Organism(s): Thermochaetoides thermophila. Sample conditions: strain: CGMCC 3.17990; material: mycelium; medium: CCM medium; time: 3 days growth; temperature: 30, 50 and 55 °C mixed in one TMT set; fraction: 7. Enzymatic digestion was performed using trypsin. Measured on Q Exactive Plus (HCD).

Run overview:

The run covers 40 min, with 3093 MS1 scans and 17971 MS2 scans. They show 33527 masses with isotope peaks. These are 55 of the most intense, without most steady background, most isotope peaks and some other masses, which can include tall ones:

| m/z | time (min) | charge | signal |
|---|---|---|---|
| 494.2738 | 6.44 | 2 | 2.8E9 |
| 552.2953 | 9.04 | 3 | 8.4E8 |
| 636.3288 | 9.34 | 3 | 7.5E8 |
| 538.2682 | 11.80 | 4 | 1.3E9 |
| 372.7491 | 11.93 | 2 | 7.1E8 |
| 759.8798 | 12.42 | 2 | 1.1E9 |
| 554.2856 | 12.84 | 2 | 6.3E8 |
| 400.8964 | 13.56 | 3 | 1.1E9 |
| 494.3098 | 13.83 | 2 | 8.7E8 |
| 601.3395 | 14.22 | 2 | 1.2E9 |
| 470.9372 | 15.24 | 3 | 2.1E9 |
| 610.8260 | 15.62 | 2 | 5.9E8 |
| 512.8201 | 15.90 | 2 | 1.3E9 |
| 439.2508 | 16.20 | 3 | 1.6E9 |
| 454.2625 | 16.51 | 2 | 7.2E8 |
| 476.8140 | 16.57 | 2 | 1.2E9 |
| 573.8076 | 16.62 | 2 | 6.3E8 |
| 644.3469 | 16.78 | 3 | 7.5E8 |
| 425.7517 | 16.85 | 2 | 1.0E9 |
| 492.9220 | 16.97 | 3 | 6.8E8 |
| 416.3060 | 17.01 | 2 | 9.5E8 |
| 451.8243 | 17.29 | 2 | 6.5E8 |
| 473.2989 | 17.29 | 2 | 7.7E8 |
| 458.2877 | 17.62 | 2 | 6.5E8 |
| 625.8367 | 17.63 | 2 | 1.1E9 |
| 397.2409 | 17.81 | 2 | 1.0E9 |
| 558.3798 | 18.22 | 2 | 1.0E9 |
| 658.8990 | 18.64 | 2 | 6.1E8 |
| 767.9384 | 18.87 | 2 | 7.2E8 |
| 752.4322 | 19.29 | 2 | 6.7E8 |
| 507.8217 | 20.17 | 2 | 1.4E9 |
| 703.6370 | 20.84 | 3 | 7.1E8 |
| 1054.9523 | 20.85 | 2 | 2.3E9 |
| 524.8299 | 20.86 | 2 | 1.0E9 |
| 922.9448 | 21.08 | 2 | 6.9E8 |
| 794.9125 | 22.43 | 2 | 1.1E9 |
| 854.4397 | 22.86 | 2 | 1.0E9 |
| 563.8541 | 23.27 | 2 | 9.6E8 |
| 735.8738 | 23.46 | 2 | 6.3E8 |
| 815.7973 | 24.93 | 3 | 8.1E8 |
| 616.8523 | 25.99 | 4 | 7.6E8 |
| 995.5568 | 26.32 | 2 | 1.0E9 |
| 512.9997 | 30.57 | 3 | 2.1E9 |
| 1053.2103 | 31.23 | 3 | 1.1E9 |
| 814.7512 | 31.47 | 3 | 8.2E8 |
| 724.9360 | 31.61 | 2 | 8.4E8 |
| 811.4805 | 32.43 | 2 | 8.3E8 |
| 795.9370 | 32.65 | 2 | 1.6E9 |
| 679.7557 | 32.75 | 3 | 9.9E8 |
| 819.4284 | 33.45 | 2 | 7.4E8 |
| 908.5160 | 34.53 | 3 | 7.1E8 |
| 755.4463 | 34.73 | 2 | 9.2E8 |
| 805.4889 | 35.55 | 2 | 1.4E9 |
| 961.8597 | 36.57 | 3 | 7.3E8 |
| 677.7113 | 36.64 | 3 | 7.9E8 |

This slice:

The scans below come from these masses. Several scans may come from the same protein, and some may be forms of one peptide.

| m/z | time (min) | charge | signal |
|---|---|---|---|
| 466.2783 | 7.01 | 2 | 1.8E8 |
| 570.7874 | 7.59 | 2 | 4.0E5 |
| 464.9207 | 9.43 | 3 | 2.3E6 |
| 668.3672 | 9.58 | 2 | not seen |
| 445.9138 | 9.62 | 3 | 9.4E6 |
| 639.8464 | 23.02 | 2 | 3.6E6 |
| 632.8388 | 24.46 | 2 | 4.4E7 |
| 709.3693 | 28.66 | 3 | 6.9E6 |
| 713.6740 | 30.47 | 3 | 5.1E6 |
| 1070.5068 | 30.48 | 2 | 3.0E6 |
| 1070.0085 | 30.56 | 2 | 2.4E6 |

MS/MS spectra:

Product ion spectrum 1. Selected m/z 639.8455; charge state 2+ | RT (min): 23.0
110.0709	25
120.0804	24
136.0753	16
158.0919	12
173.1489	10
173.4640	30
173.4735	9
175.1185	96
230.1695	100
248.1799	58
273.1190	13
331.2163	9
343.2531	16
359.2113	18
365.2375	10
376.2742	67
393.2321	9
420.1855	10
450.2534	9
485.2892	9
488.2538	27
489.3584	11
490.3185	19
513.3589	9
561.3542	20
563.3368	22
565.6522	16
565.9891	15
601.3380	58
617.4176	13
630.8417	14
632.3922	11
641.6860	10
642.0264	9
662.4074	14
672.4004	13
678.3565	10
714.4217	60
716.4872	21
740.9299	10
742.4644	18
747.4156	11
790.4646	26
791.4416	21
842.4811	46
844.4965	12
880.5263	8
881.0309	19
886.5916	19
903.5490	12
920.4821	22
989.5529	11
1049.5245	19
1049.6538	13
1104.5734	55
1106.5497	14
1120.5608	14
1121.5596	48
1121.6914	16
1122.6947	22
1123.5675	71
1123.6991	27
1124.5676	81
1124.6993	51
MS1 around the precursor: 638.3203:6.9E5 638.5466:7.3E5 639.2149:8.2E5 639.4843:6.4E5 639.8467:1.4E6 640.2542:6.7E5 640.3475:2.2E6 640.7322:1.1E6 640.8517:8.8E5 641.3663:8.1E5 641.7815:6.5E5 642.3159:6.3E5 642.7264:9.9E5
Top hit: (tmt)-Q(deam)ELIQFDR
Chance of being right: 99%
Interpreted peaks: tag ion = 230.1695; y1 = 175.1185; b4 = 714.4217; b3 = 601.3380; b7 = 1104.5734; b5 = 842.4811; b2 = 488.2538; immonium F = 120.0804; y7 = 920.4821; y6 = 791.4416; b1 = 359.2113; parent-H2O^2 = 630.8417; y2-NH3 = 273.1190; y1-NH3 = 158.0919; b6 = 989.5529; y5 = 678.3565; y3-NH3 = 420.1855; a1 = 331.2163

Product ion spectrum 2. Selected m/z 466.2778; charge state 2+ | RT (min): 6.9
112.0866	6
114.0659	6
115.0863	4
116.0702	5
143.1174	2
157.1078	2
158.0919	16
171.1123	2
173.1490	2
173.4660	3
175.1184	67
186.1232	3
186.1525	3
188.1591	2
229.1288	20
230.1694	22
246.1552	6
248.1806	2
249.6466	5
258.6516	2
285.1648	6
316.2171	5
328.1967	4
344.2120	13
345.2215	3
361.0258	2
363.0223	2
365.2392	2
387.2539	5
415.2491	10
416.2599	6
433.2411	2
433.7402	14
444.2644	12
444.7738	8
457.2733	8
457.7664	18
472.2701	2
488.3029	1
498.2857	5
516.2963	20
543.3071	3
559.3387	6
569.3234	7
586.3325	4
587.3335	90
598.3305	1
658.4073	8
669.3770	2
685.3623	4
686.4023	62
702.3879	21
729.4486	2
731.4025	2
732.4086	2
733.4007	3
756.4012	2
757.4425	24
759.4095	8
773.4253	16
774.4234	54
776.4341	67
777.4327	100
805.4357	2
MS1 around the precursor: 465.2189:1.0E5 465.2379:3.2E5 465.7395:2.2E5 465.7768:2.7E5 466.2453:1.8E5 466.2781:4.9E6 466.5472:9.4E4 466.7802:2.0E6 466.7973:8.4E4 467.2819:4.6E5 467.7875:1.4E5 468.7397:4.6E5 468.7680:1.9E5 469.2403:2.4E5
Top hit: (tmt)-NATAVAR
Chance of being right: 90%
Interpreted peaks: b4 = 587.3335; y1 = 175.1184; b5 = 686.4023; b6 = 757.4425; tag ion = 230.1694; y2-NH3 = 229.1288; b3 = 516.2963; parent-NH3^2 = 457.7664; y1-NH3 = 158.0919; b1 = 344.2120; b2 = 415.2491; a5 = 658.4073; parent-H2O^2 = 457.2733; b4-H2O = 569.3234; y4 = 416.2599; a4 = 559.3387; immonium R-NH3 = 112.0866; y2 = 246.1552; b3-H2O = 498.2857; a2 = 387.2539; a1 = 316.2171; y3-NH3 = 328.1967; y3 = 345.2215; a6 = 729.4486; internal-AV = 171.1123; b5-NH3 = 669.3770; y1-H2O = 157.1078; internal-AV-CO = 143.1174; a3 = 488.3029

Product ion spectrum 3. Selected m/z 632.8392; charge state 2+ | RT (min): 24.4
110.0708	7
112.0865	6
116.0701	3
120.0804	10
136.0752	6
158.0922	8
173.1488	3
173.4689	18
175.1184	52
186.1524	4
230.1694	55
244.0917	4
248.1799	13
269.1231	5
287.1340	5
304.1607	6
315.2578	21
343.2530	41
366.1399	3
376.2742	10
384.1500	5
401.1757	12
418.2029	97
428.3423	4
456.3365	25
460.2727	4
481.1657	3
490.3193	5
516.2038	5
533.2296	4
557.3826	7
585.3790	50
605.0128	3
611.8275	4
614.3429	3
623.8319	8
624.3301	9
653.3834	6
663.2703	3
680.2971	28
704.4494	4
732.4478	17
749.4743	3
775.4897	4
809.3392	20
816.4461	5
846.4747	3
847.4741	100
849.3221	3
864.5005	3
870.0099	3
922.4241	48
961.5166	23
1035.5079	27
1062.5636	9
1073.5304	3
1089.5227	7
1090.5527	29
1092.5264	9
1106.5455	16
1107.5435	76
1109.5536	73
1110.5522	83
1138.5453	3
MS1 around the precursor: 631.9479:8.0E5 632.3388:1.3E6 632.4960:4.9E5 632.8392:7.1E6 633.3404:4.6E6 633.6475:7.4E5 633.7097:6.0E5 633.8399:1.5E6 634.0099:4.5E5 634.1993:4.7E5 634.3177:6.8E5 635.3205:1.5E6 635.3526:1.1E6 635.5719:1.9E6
Top hit: (tmt)-LLEFDNER
Chance of being right: 99%
Interpreted peaks: b5 = 847.4741; y3 = 418.2029; tag ion = 230.1694; y1 = 175.1184; b3 = 585.3790; y7 = 922.4241; b1 = 343.2530; b7 = 1090.5527; y5 = 680.2971; b2 = 456.3365; b6 = 961.5166; a1 = 315.2578; y6 = 809.3392; b4 = 732.4478; y3-NH3 = 401.1757; immonium F = 120.0804; a7 = 1062.5636; parent-NH3^2 = 624.3301; y1-NH3 = 158.0922; parent-H2O^2 = 623.8319; a3 = 557.3826; y2 = 304.1607; immonium R-NH3 = 112.0865; y4-NH3 = 516.2038; y2-NH3 = 287.1340; y4 = 533.2296; a2 = 428.3423; internal-NE = 244.0917; a4 = 704.4494; y5-NH3 = 663.2703; b7-NH3 = 1073.5304

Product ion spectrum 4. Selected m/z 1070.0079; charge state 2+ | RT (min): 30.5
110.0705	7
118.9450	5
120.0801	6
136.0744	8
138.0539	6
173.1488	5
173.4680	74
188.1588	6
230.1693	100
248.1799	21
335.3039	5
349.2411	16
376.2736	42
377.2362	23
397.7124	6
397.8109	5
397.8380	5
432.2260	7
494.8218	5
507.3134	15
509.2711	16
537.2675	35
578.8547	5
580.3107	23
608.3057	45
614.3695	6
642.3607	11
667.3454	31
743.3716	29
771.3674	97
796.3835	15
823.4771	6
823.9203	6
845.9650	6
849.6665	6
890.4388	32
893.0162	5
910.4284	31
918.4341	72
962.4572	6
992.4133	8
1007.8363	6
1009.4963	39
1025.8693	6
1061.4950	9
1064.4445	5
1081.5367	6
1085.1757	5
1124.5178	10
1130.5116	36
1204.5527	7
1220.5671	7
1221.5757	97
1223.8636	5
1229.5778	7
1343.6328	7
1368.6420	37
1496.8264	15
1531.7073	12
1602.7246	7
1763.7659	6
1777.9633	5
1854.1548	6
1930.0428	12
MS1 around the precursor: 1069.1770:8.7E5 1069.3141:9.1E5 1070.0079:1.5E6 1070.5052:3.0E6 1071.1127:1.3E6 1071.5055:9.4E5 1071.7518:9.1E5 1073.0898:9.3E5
Top hit: (tmt)-FC(cam)AYFPDVNEC(cam)MK(tmt)
Chance of being right: 99%
Interpreted peaks: tag ion = 230.1693; b4 = 771.3674; y8 = 1221.5757; b5 = 918.4341; b3 = 608.3057; y1 = 376.2736; y6 = 1009.4963; y9 = 1368.6420; b7 = 1130.5116; b2 = 537.2675; a5 = 890.4388; y3 = 667.3454; y5 = 910.4284; a4 = 743.3716; b1 = 377.2362; a3 = 580.3107; a2 = 509.2711; a1 = 349.2411; y2 = 507.3134; y4 = 796.3835; y10 = 1531.7073; y7 = 1124.5178; parent-NH3^2 = 1061.4950; immonium Y = 136.0744; b9 = 1343.6328; b8 = 1229.5778; y8-NH3 = 1204.5527; immonium F = 120.0801

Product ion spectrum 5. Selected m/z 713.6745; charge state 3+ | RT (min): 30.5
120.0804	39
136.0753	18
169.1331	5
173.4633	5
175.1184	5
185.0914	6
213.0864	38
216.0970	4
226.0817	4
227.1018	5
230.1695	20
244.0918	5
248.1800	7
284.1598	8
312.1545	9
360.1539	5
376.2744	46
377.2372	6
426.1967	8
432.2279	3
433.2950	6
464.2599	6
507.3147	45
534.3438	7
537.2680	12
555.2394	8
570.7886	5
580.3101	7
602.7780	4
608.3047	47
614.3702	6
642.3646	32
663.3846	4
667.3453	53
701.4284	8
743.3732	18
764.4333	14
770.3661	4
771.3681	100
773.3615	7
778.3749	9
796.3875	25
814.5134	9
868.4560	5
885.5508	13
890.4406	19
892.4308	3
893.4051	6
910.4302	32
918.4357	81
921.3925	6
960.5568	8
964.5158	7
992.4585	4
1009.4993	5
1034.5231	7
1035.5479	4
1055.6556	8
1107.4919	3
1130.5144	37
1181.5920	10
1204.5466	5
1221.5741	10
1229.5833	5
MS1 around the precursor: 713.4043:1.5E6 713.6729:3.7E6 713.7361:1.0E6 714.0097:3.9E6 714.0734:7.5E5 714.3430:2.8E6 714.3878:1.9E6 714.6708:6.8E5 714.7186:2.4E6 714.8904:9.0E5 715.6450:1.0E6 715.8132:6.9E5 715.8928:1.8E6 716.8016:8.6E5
Same neutral mass as scan 4, in a different charge state and at about the same time. Recurring here: scan 4's b8, y1, y2, y3, y4, y5, y6 and y8.
Top hit: (tmt)-FC(cam)AYFPDVNEC(cam)MK(tmt)
Chance of being right: 99%
Interpreted peaks: b4 = 771.3681; b5 = 918.4357; y3 = 667.3453; b3 = 608.3047; y1 = 376.2744; y2 = 507.3147; immonium F = 120.0804; internal-PD = 213.0864; b7 = 1130.5144; y5 = 910.4302; y4 = 796.3875; tag ion = 230.1695; a5 = 890.4406; immonium Y = 136.0753; a4 = 743.3732; b2 = 537.2680; y8 = 1221.5741; y4-H2O = 778.3749; internal-PDV = 312.1545; internal-PDVNE = 555.2394; internal-PDVN = 426.1967; a3 = 580.3101; y5-NH3 = 893.4051; b1 = 377.2372; internal-PD-CO = 185.0914; internal-NE = 244.0918; internal-FPD = 360.1539; y8-NH3 = 1204.5466; y6 = 1009.4993; b8 = 1229.5833; internal-NE-CO = 216.0970; y8-NH3^2 = 602.7780; internal-NE-H2O = 226.0817; y7-NH3 = 1107.4919

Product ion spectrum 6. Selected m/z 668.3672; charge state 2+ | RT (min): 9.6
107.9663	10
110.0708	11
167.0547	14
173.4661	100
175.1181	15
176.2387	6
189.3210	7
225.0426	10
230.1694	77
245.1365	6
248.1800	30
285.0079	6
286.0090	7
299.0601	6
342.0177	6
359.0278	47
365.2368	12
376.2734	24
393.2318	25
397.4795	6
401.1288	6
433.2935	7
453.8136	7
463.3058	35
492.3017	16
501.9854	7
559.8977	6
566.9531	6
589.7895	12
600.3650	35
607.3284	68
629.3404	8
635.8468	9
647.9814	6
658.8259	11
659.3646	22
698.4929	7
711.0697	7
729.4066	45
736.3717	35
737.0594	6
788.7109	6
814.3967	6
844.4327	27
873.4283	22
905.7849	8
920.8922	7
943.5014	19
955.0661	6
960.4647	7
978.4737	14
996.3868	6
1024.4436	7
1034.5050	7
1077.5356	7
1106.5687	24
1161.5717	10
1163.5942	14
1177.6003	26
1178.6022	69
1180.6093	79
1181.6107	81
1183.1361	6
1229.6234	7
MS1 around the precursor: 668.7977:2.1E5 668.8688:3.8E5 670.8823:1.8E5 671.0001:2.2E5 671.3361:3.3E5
Top hit: (tmt)-YVDEHSK(tmt)
Chance of being right: 99%
Interpreted peaks: tag ion = 230.1694; b3 = 607.3284; y4 = 729.4066; y3 = 600.3650; b4 = 736.3717; y2 = 463.3058; y5 = 844.4327; b1 = 393.2318; y1 = 376.2734; parent-H2O^2 = 659.3646; b5 = 873.4283; y6 = 943.5014; b2 = 492.3017; a1 = 365.2368; immonium H = 110.0708; b6 = 960.4647

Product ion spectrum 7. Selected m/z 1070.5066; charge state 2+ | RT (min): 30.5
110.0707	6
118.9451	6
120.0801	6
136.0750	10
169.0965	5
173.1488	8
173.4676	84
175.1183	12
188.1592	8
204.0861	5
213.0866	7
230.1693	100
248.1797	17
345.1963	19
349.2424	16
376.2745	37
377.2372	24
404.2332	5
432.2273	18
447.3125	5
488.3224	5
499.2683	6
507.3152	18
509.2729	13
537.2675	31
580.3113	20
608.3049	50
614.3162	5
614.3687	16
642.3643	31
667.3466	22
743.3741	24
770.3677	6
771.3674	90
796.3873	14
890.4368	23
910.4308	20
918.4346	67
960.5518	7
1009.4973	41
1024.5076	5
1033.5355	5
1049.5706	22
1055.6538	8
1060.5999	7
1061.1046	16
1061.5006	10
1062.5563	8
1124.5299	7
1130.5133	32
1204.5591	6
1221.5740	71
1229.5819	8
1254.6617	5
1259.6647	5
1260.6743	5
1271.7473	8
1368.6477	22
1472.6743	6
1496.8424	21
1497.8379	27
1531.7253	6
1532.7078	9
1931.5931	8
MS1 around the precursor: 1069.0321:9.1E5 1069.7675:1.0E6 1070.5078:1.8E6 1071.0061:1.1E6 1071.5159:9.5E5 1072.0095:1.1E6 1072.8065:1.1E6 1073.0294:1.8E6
Top hit: (tmt)-FC(cam)AYFPDVNEC(cam)MK(tmt) as its M+1 isotope
Chance of being right: 99%
Interpreted peaks: tag ion = 230.1693; b4 = 771.3674; y8 = 1221.5740; b5 = 918.4346; b3 = 608.3049; y6 = 1009.4973; y1 = 376.2745; b7 = 1130.5133; b2 = 537.2675; b1 = 377.2372; a4 = 743.3741; a5 = 890.4368; y3 = 667.3466; y9 = 1368.6477; y5 = 910.4308; a3 = 580.3113; y2 = 507.3152; a1 = 349.2424; y4 = 796.3873; a2 = 509.2729; immonium Y = 136.0750; parent-NH3^2 = 1061.5006; b8 = 1229.5819; y7 = 1124.5299; internal-PD = 213.0866; immonium F = 120.0801; y8-NH3 = 1204.5591; b10 = 1472.6743

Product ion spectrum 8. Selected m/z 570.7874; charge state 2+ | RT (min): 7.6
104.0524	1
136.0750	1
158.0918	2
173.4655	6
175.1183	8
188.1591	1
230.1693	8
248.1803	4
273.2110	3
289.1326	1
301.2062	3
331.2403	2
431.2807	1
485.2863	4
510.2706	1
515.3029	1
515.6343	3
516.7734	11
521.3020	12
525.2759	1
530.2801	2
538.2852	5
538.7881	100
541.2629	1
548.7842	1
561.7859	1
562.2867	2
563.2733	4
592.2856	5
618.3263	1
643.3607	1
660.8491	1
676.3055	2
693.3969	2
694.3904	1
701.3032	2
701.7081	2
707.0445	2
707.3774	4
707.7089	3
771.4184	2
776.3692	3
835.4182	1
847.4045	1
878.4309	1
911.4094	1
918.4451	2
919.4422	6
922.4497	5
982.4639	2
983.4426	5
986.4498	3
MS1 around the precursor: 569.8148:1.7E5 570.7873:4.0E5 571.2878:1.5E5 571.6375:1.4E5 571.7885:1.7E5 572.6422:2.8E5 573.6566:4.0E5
Top hit: (tmt)-AM(ox)TASQMR
Chance of being right: 98%
Interpreted peaks: parent-CH4SO^2 = 538.7881; a3 = 521.3020; tag ion = 230.1693; y1 = 175.1183; y5 = 592.2856; a1 = 273.2110; y7-CH4SO = 776.3692; b1 = 301.2062; b6-CH4SO = 771.4184; parent-NH3^2 = 562.2867; y1-NH3 = 158.0918; y6-NH3 = 676.3055; b6 = 835.4182; y2-NH3 = 289.1326; parent-H2O^2 = 561.7859; immonium M = 104.0524; b5-CH4SO = 643.3607

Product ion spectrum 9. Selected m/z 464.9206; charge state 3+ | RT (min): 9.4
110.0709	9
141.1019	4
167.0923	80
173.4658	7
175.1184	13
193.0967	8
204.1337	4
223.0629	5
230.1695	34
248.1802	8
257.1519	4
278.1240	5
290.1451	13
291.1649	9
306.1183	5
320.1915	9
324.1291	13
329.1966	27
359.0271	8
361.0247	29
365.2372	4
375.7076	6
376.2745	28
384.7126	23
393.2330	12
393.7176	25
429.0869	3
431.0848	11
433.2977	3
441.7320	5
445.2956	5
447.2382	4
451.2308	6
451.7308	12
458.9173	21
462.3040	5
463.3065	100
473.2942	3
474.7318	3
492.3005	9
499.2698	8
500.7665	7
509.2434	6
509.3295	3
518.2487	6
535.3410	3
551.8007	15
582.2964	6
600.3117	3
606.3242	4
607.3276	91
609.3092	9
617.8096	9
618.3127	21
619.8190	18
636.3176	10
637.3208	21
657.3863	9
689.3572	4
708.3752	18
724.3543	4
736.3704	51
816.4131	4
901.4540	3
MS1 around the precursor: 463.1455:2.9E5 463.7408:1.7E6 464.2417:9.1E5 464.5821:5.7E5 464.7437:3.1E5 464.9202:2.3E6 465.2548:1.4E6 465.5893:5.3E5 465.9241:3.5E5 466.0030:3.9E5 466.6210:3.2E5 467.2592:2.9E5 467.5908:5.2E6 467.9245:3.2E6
Relative to scan 6, this peptide measures about 57.02 Da heavier. Shared peaks include that scan's b1, b2, b3, b4, y1 and y2. Shifted by that mass: scan 6's y3 to 657.3863, y5 to 901.4540.
Top hit: (tmt)-YVDEH(cam)SK(tmt)
Chance of being right: 90%
Interpreted peaks: y2 = 463.3065; b3 = 607.3276; b4 = 736.3704; tag ion = 230.1695; y1 = 376.2745; y3^2 = 329.1966; y4^2 = 393.7176; y4-H2O^2 = 384.7126; parent-H2O^3 = 458.9173; a4 = 708.3752; internal-EH(cam) = 324.1291; b1 = 393.2330; b2 = 492.3005; y3 = 657.3863; y3-H2O^2 = 320.1915; immonium H = 110.0709; y6^2 = 500.7665; y5^2 = 451.2308; b6^2 = 509.2434; y2-H2O = 445.2956; internal-EH(cam)-H2O = 306.1183; a1 = 365.2372; y5 = 901.4540

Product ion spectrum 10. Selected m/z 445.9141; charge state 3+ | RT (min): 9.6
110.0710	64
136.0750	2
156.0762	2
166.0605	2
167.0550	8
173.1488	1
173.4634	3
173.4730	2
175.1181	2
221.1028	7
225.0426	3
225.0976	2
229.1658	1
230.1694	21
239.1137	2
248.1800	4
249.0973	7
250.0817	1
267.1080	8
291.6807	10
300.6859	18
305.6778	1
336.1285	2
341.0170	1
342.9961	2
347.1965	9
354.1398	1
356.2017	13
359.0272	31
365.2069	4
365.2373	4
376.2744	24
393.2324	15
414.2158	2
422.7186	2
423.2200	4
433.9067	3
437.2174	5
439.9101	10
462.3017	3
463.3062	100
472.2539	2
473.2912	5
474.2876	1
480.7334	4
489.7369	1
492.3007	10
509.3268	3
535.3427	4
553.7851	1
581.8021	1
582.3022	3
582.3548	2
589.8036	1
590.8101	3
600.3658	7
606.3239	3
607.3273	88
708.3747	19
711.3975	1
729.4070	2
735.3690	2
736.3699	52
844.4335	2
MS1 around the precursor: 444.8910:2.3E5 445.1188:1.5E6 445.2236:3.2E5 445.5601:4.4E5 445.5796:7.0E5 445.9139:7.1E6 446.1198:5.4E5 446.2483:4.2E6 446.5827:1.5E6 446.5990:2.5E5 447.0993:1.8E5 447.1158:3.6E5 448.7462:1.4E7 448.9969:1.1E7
The same neutral mass as scan 6, in a different charge state and at about the same time. Shared peaks include scan 6's b2, b3, b4, y1, y2, y3, y4 and y5.
Top hit: (tmt)-YVDEHSK(tmt)
Chance of being right: 99%
Interpreted peaks: y2 = 463.3062; b3 = 607.3273; immonium H = 110.0710; b4 = 736.3699; y1 = 376.2744; tag ion = 230.1694; a4 = 708.3747; y3^2 = 300.6859; b1 = 393.2324; y4-H2O^2 = 356.2017; parent-H2O^3 = 439.9101; y3-H2O^2 = 291.6807; b2 = 492.3007; internal-EH = 267.1080; internal-EH-H2O = 249.0973; y3 = 600.3658; b5^2 = 437.2174; y4^2 = 365.2069; a1 = 365.2373; b6^2 = 480.7334; internal-EH-CO = 239.1137; y6^2 = 472.2539; y5 = 844.4335; internal-HS = 225.0976; y3-H2O = 582.3548; y5^2 = 422.7186; immonium Y = 136.0750; y4 = 729.4070; internal-EHS-H2O = 336.1285; internal-EHS = 354.1398; y4-H2O = 711.3975; b2-H2O = 474.2876

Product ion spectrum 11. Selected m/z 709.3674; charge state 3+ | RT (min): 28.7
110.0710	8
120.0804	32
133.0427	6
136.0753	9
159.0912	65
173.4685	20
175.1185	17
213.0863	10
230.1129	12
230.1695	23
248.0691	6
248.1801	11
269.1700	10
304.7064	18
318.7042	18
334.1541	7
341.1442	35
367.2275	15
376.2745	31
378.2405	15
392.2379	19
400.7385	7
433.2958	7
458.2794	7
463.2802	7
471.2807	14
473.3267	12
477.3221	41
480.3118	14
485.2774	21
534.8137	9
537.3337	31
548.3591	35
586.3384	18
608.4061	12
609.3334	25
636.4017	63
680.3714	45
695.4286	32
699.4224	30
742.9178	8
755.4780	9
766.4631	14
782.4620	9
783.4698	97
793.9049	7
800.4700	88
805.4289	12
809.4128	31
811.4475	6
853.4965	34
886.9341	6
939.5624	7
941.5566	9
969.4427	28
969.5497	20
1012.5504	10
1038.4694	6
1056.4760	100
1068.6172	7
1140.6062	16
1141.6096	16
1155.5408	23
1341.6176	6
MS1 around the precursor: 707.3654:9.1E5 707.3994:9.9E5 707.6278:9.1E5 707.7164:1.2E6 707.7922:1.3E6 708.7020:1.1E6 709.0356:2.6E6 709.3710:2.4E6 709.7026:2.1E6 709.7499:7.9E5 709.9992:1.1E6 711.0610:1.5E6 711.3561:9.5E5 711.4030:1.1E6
Top hit: (tmt)-HLGVFWVSC(cam)EAGTYIR as its M+2 isotope
Chance of being right: 99%
Interpreted peaks: y9 = 1056.4760; b5 = 783.4698; immonium W = 159.0912; b4 = 636.4017; y6 = 680.3714; immonium F = 120.0804; b3 = 537.3337; y7 = 809.4128; y8 = 969.4427; y5 = 609.3334; y10 = 1155.5408; tag ion = 230.1695; b6^2 = 485.2774; b6 = 969.5497; b5^2 = 392.2379; b4^2 = 318.7042; y1 = 175.1185; b1 = 367.2275; b2 = 480.3118; a4 = 608.4061; internal-AGT = 230.1129; b3^2 = 269.1700; b7^2 = 534.8137; a5 = 755.4780; a6 = 941.5566; immonium Y = 136.0753; immonium H = 110.0710; internal-FW = 334.1541; b7 = 1068.6172; y11 = 1341.6176; y9-H2O = 1038.4694; internal-SC(cam) = 248.0691; immonium C(cam) = 133.0427

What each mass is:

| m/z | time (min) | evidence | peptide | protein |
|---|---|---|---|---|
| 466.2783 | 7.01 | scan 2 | (tmt)-NATAVAR | 40S ribosomal protein S16-like protein (G0SBR7) |
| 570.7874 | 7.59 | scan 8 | (tmt)-AM(ox)TASQMR | BAR domain-containing protein (G0SH76) |
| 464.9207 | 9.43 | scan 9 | (tmt)-YVDEH(cam)SK(tmt) | 40S ribosomal protein S16-like protein (G0SBR7) |
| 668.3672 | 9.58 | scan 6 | (tmt)-YVDEHSK(tmt) | 40S ribosomal protein S16-like protein (G0SBR7) |
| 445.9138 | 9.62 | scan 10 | (tmt)-YVDEHSK(tmt) | 40S ribosomal protein S16-like protein (G0SBR7) |
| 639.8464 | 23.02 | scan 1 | (tmt)-Q(deam)ELIQFDR | 40S ribosomal protein S16-like protein (G0SBR7) |
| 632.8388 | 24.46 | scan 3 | (tmt)-LLEFDNER | CBF5 |
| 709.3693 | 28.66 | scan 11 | (tmt)-HLGVFWVSC(cam)EAGTYIR as its M+2 isotope | CBF5 |
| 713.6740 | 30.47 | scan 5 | (tmt)-FC(cam)AYFPDVNEC(cam)MK(tmt) | BAR domain-containing protein (G0SH76) |
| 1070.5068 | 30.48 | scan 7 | (tmt)-FC(cam)AYFPDVNEC(cam)MK(tmt) as its M+1 isotope | BAR domain-containing protein (G0SH76) |
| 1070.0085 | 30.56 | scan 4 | (tmt)-FC(cam)AYFPDVNEC(cam)MK(tmt) | BAR domain-containing protein (G0SH76) |

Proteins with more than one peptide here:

- Scans 1, 2, 6, 9 and 10: 3 peptides of 40S ribosomal protein S16-like protein (CTHT_0054540, G0SBR7, Chaetomium thermophilum). These scans cover residues 15-21, 96-102 and 107-114 of its 143 residues.
- Scans 3 and 11: 2 peptides of H/ACA ribonucleoprotein complex subunit CBF5 (CBF5, G0SGK0, Chaetomium thermophilum). These scans cover residues 186-209 of its 483 residues.
- Scans 4, 5, 7 and 8: 2 peptides of BAR domain-containing protein (CTHT_0069000, G0SH76, Chaetomium thermophilum). These scans cover residues 62-69 and 121-133 of its 261 residues.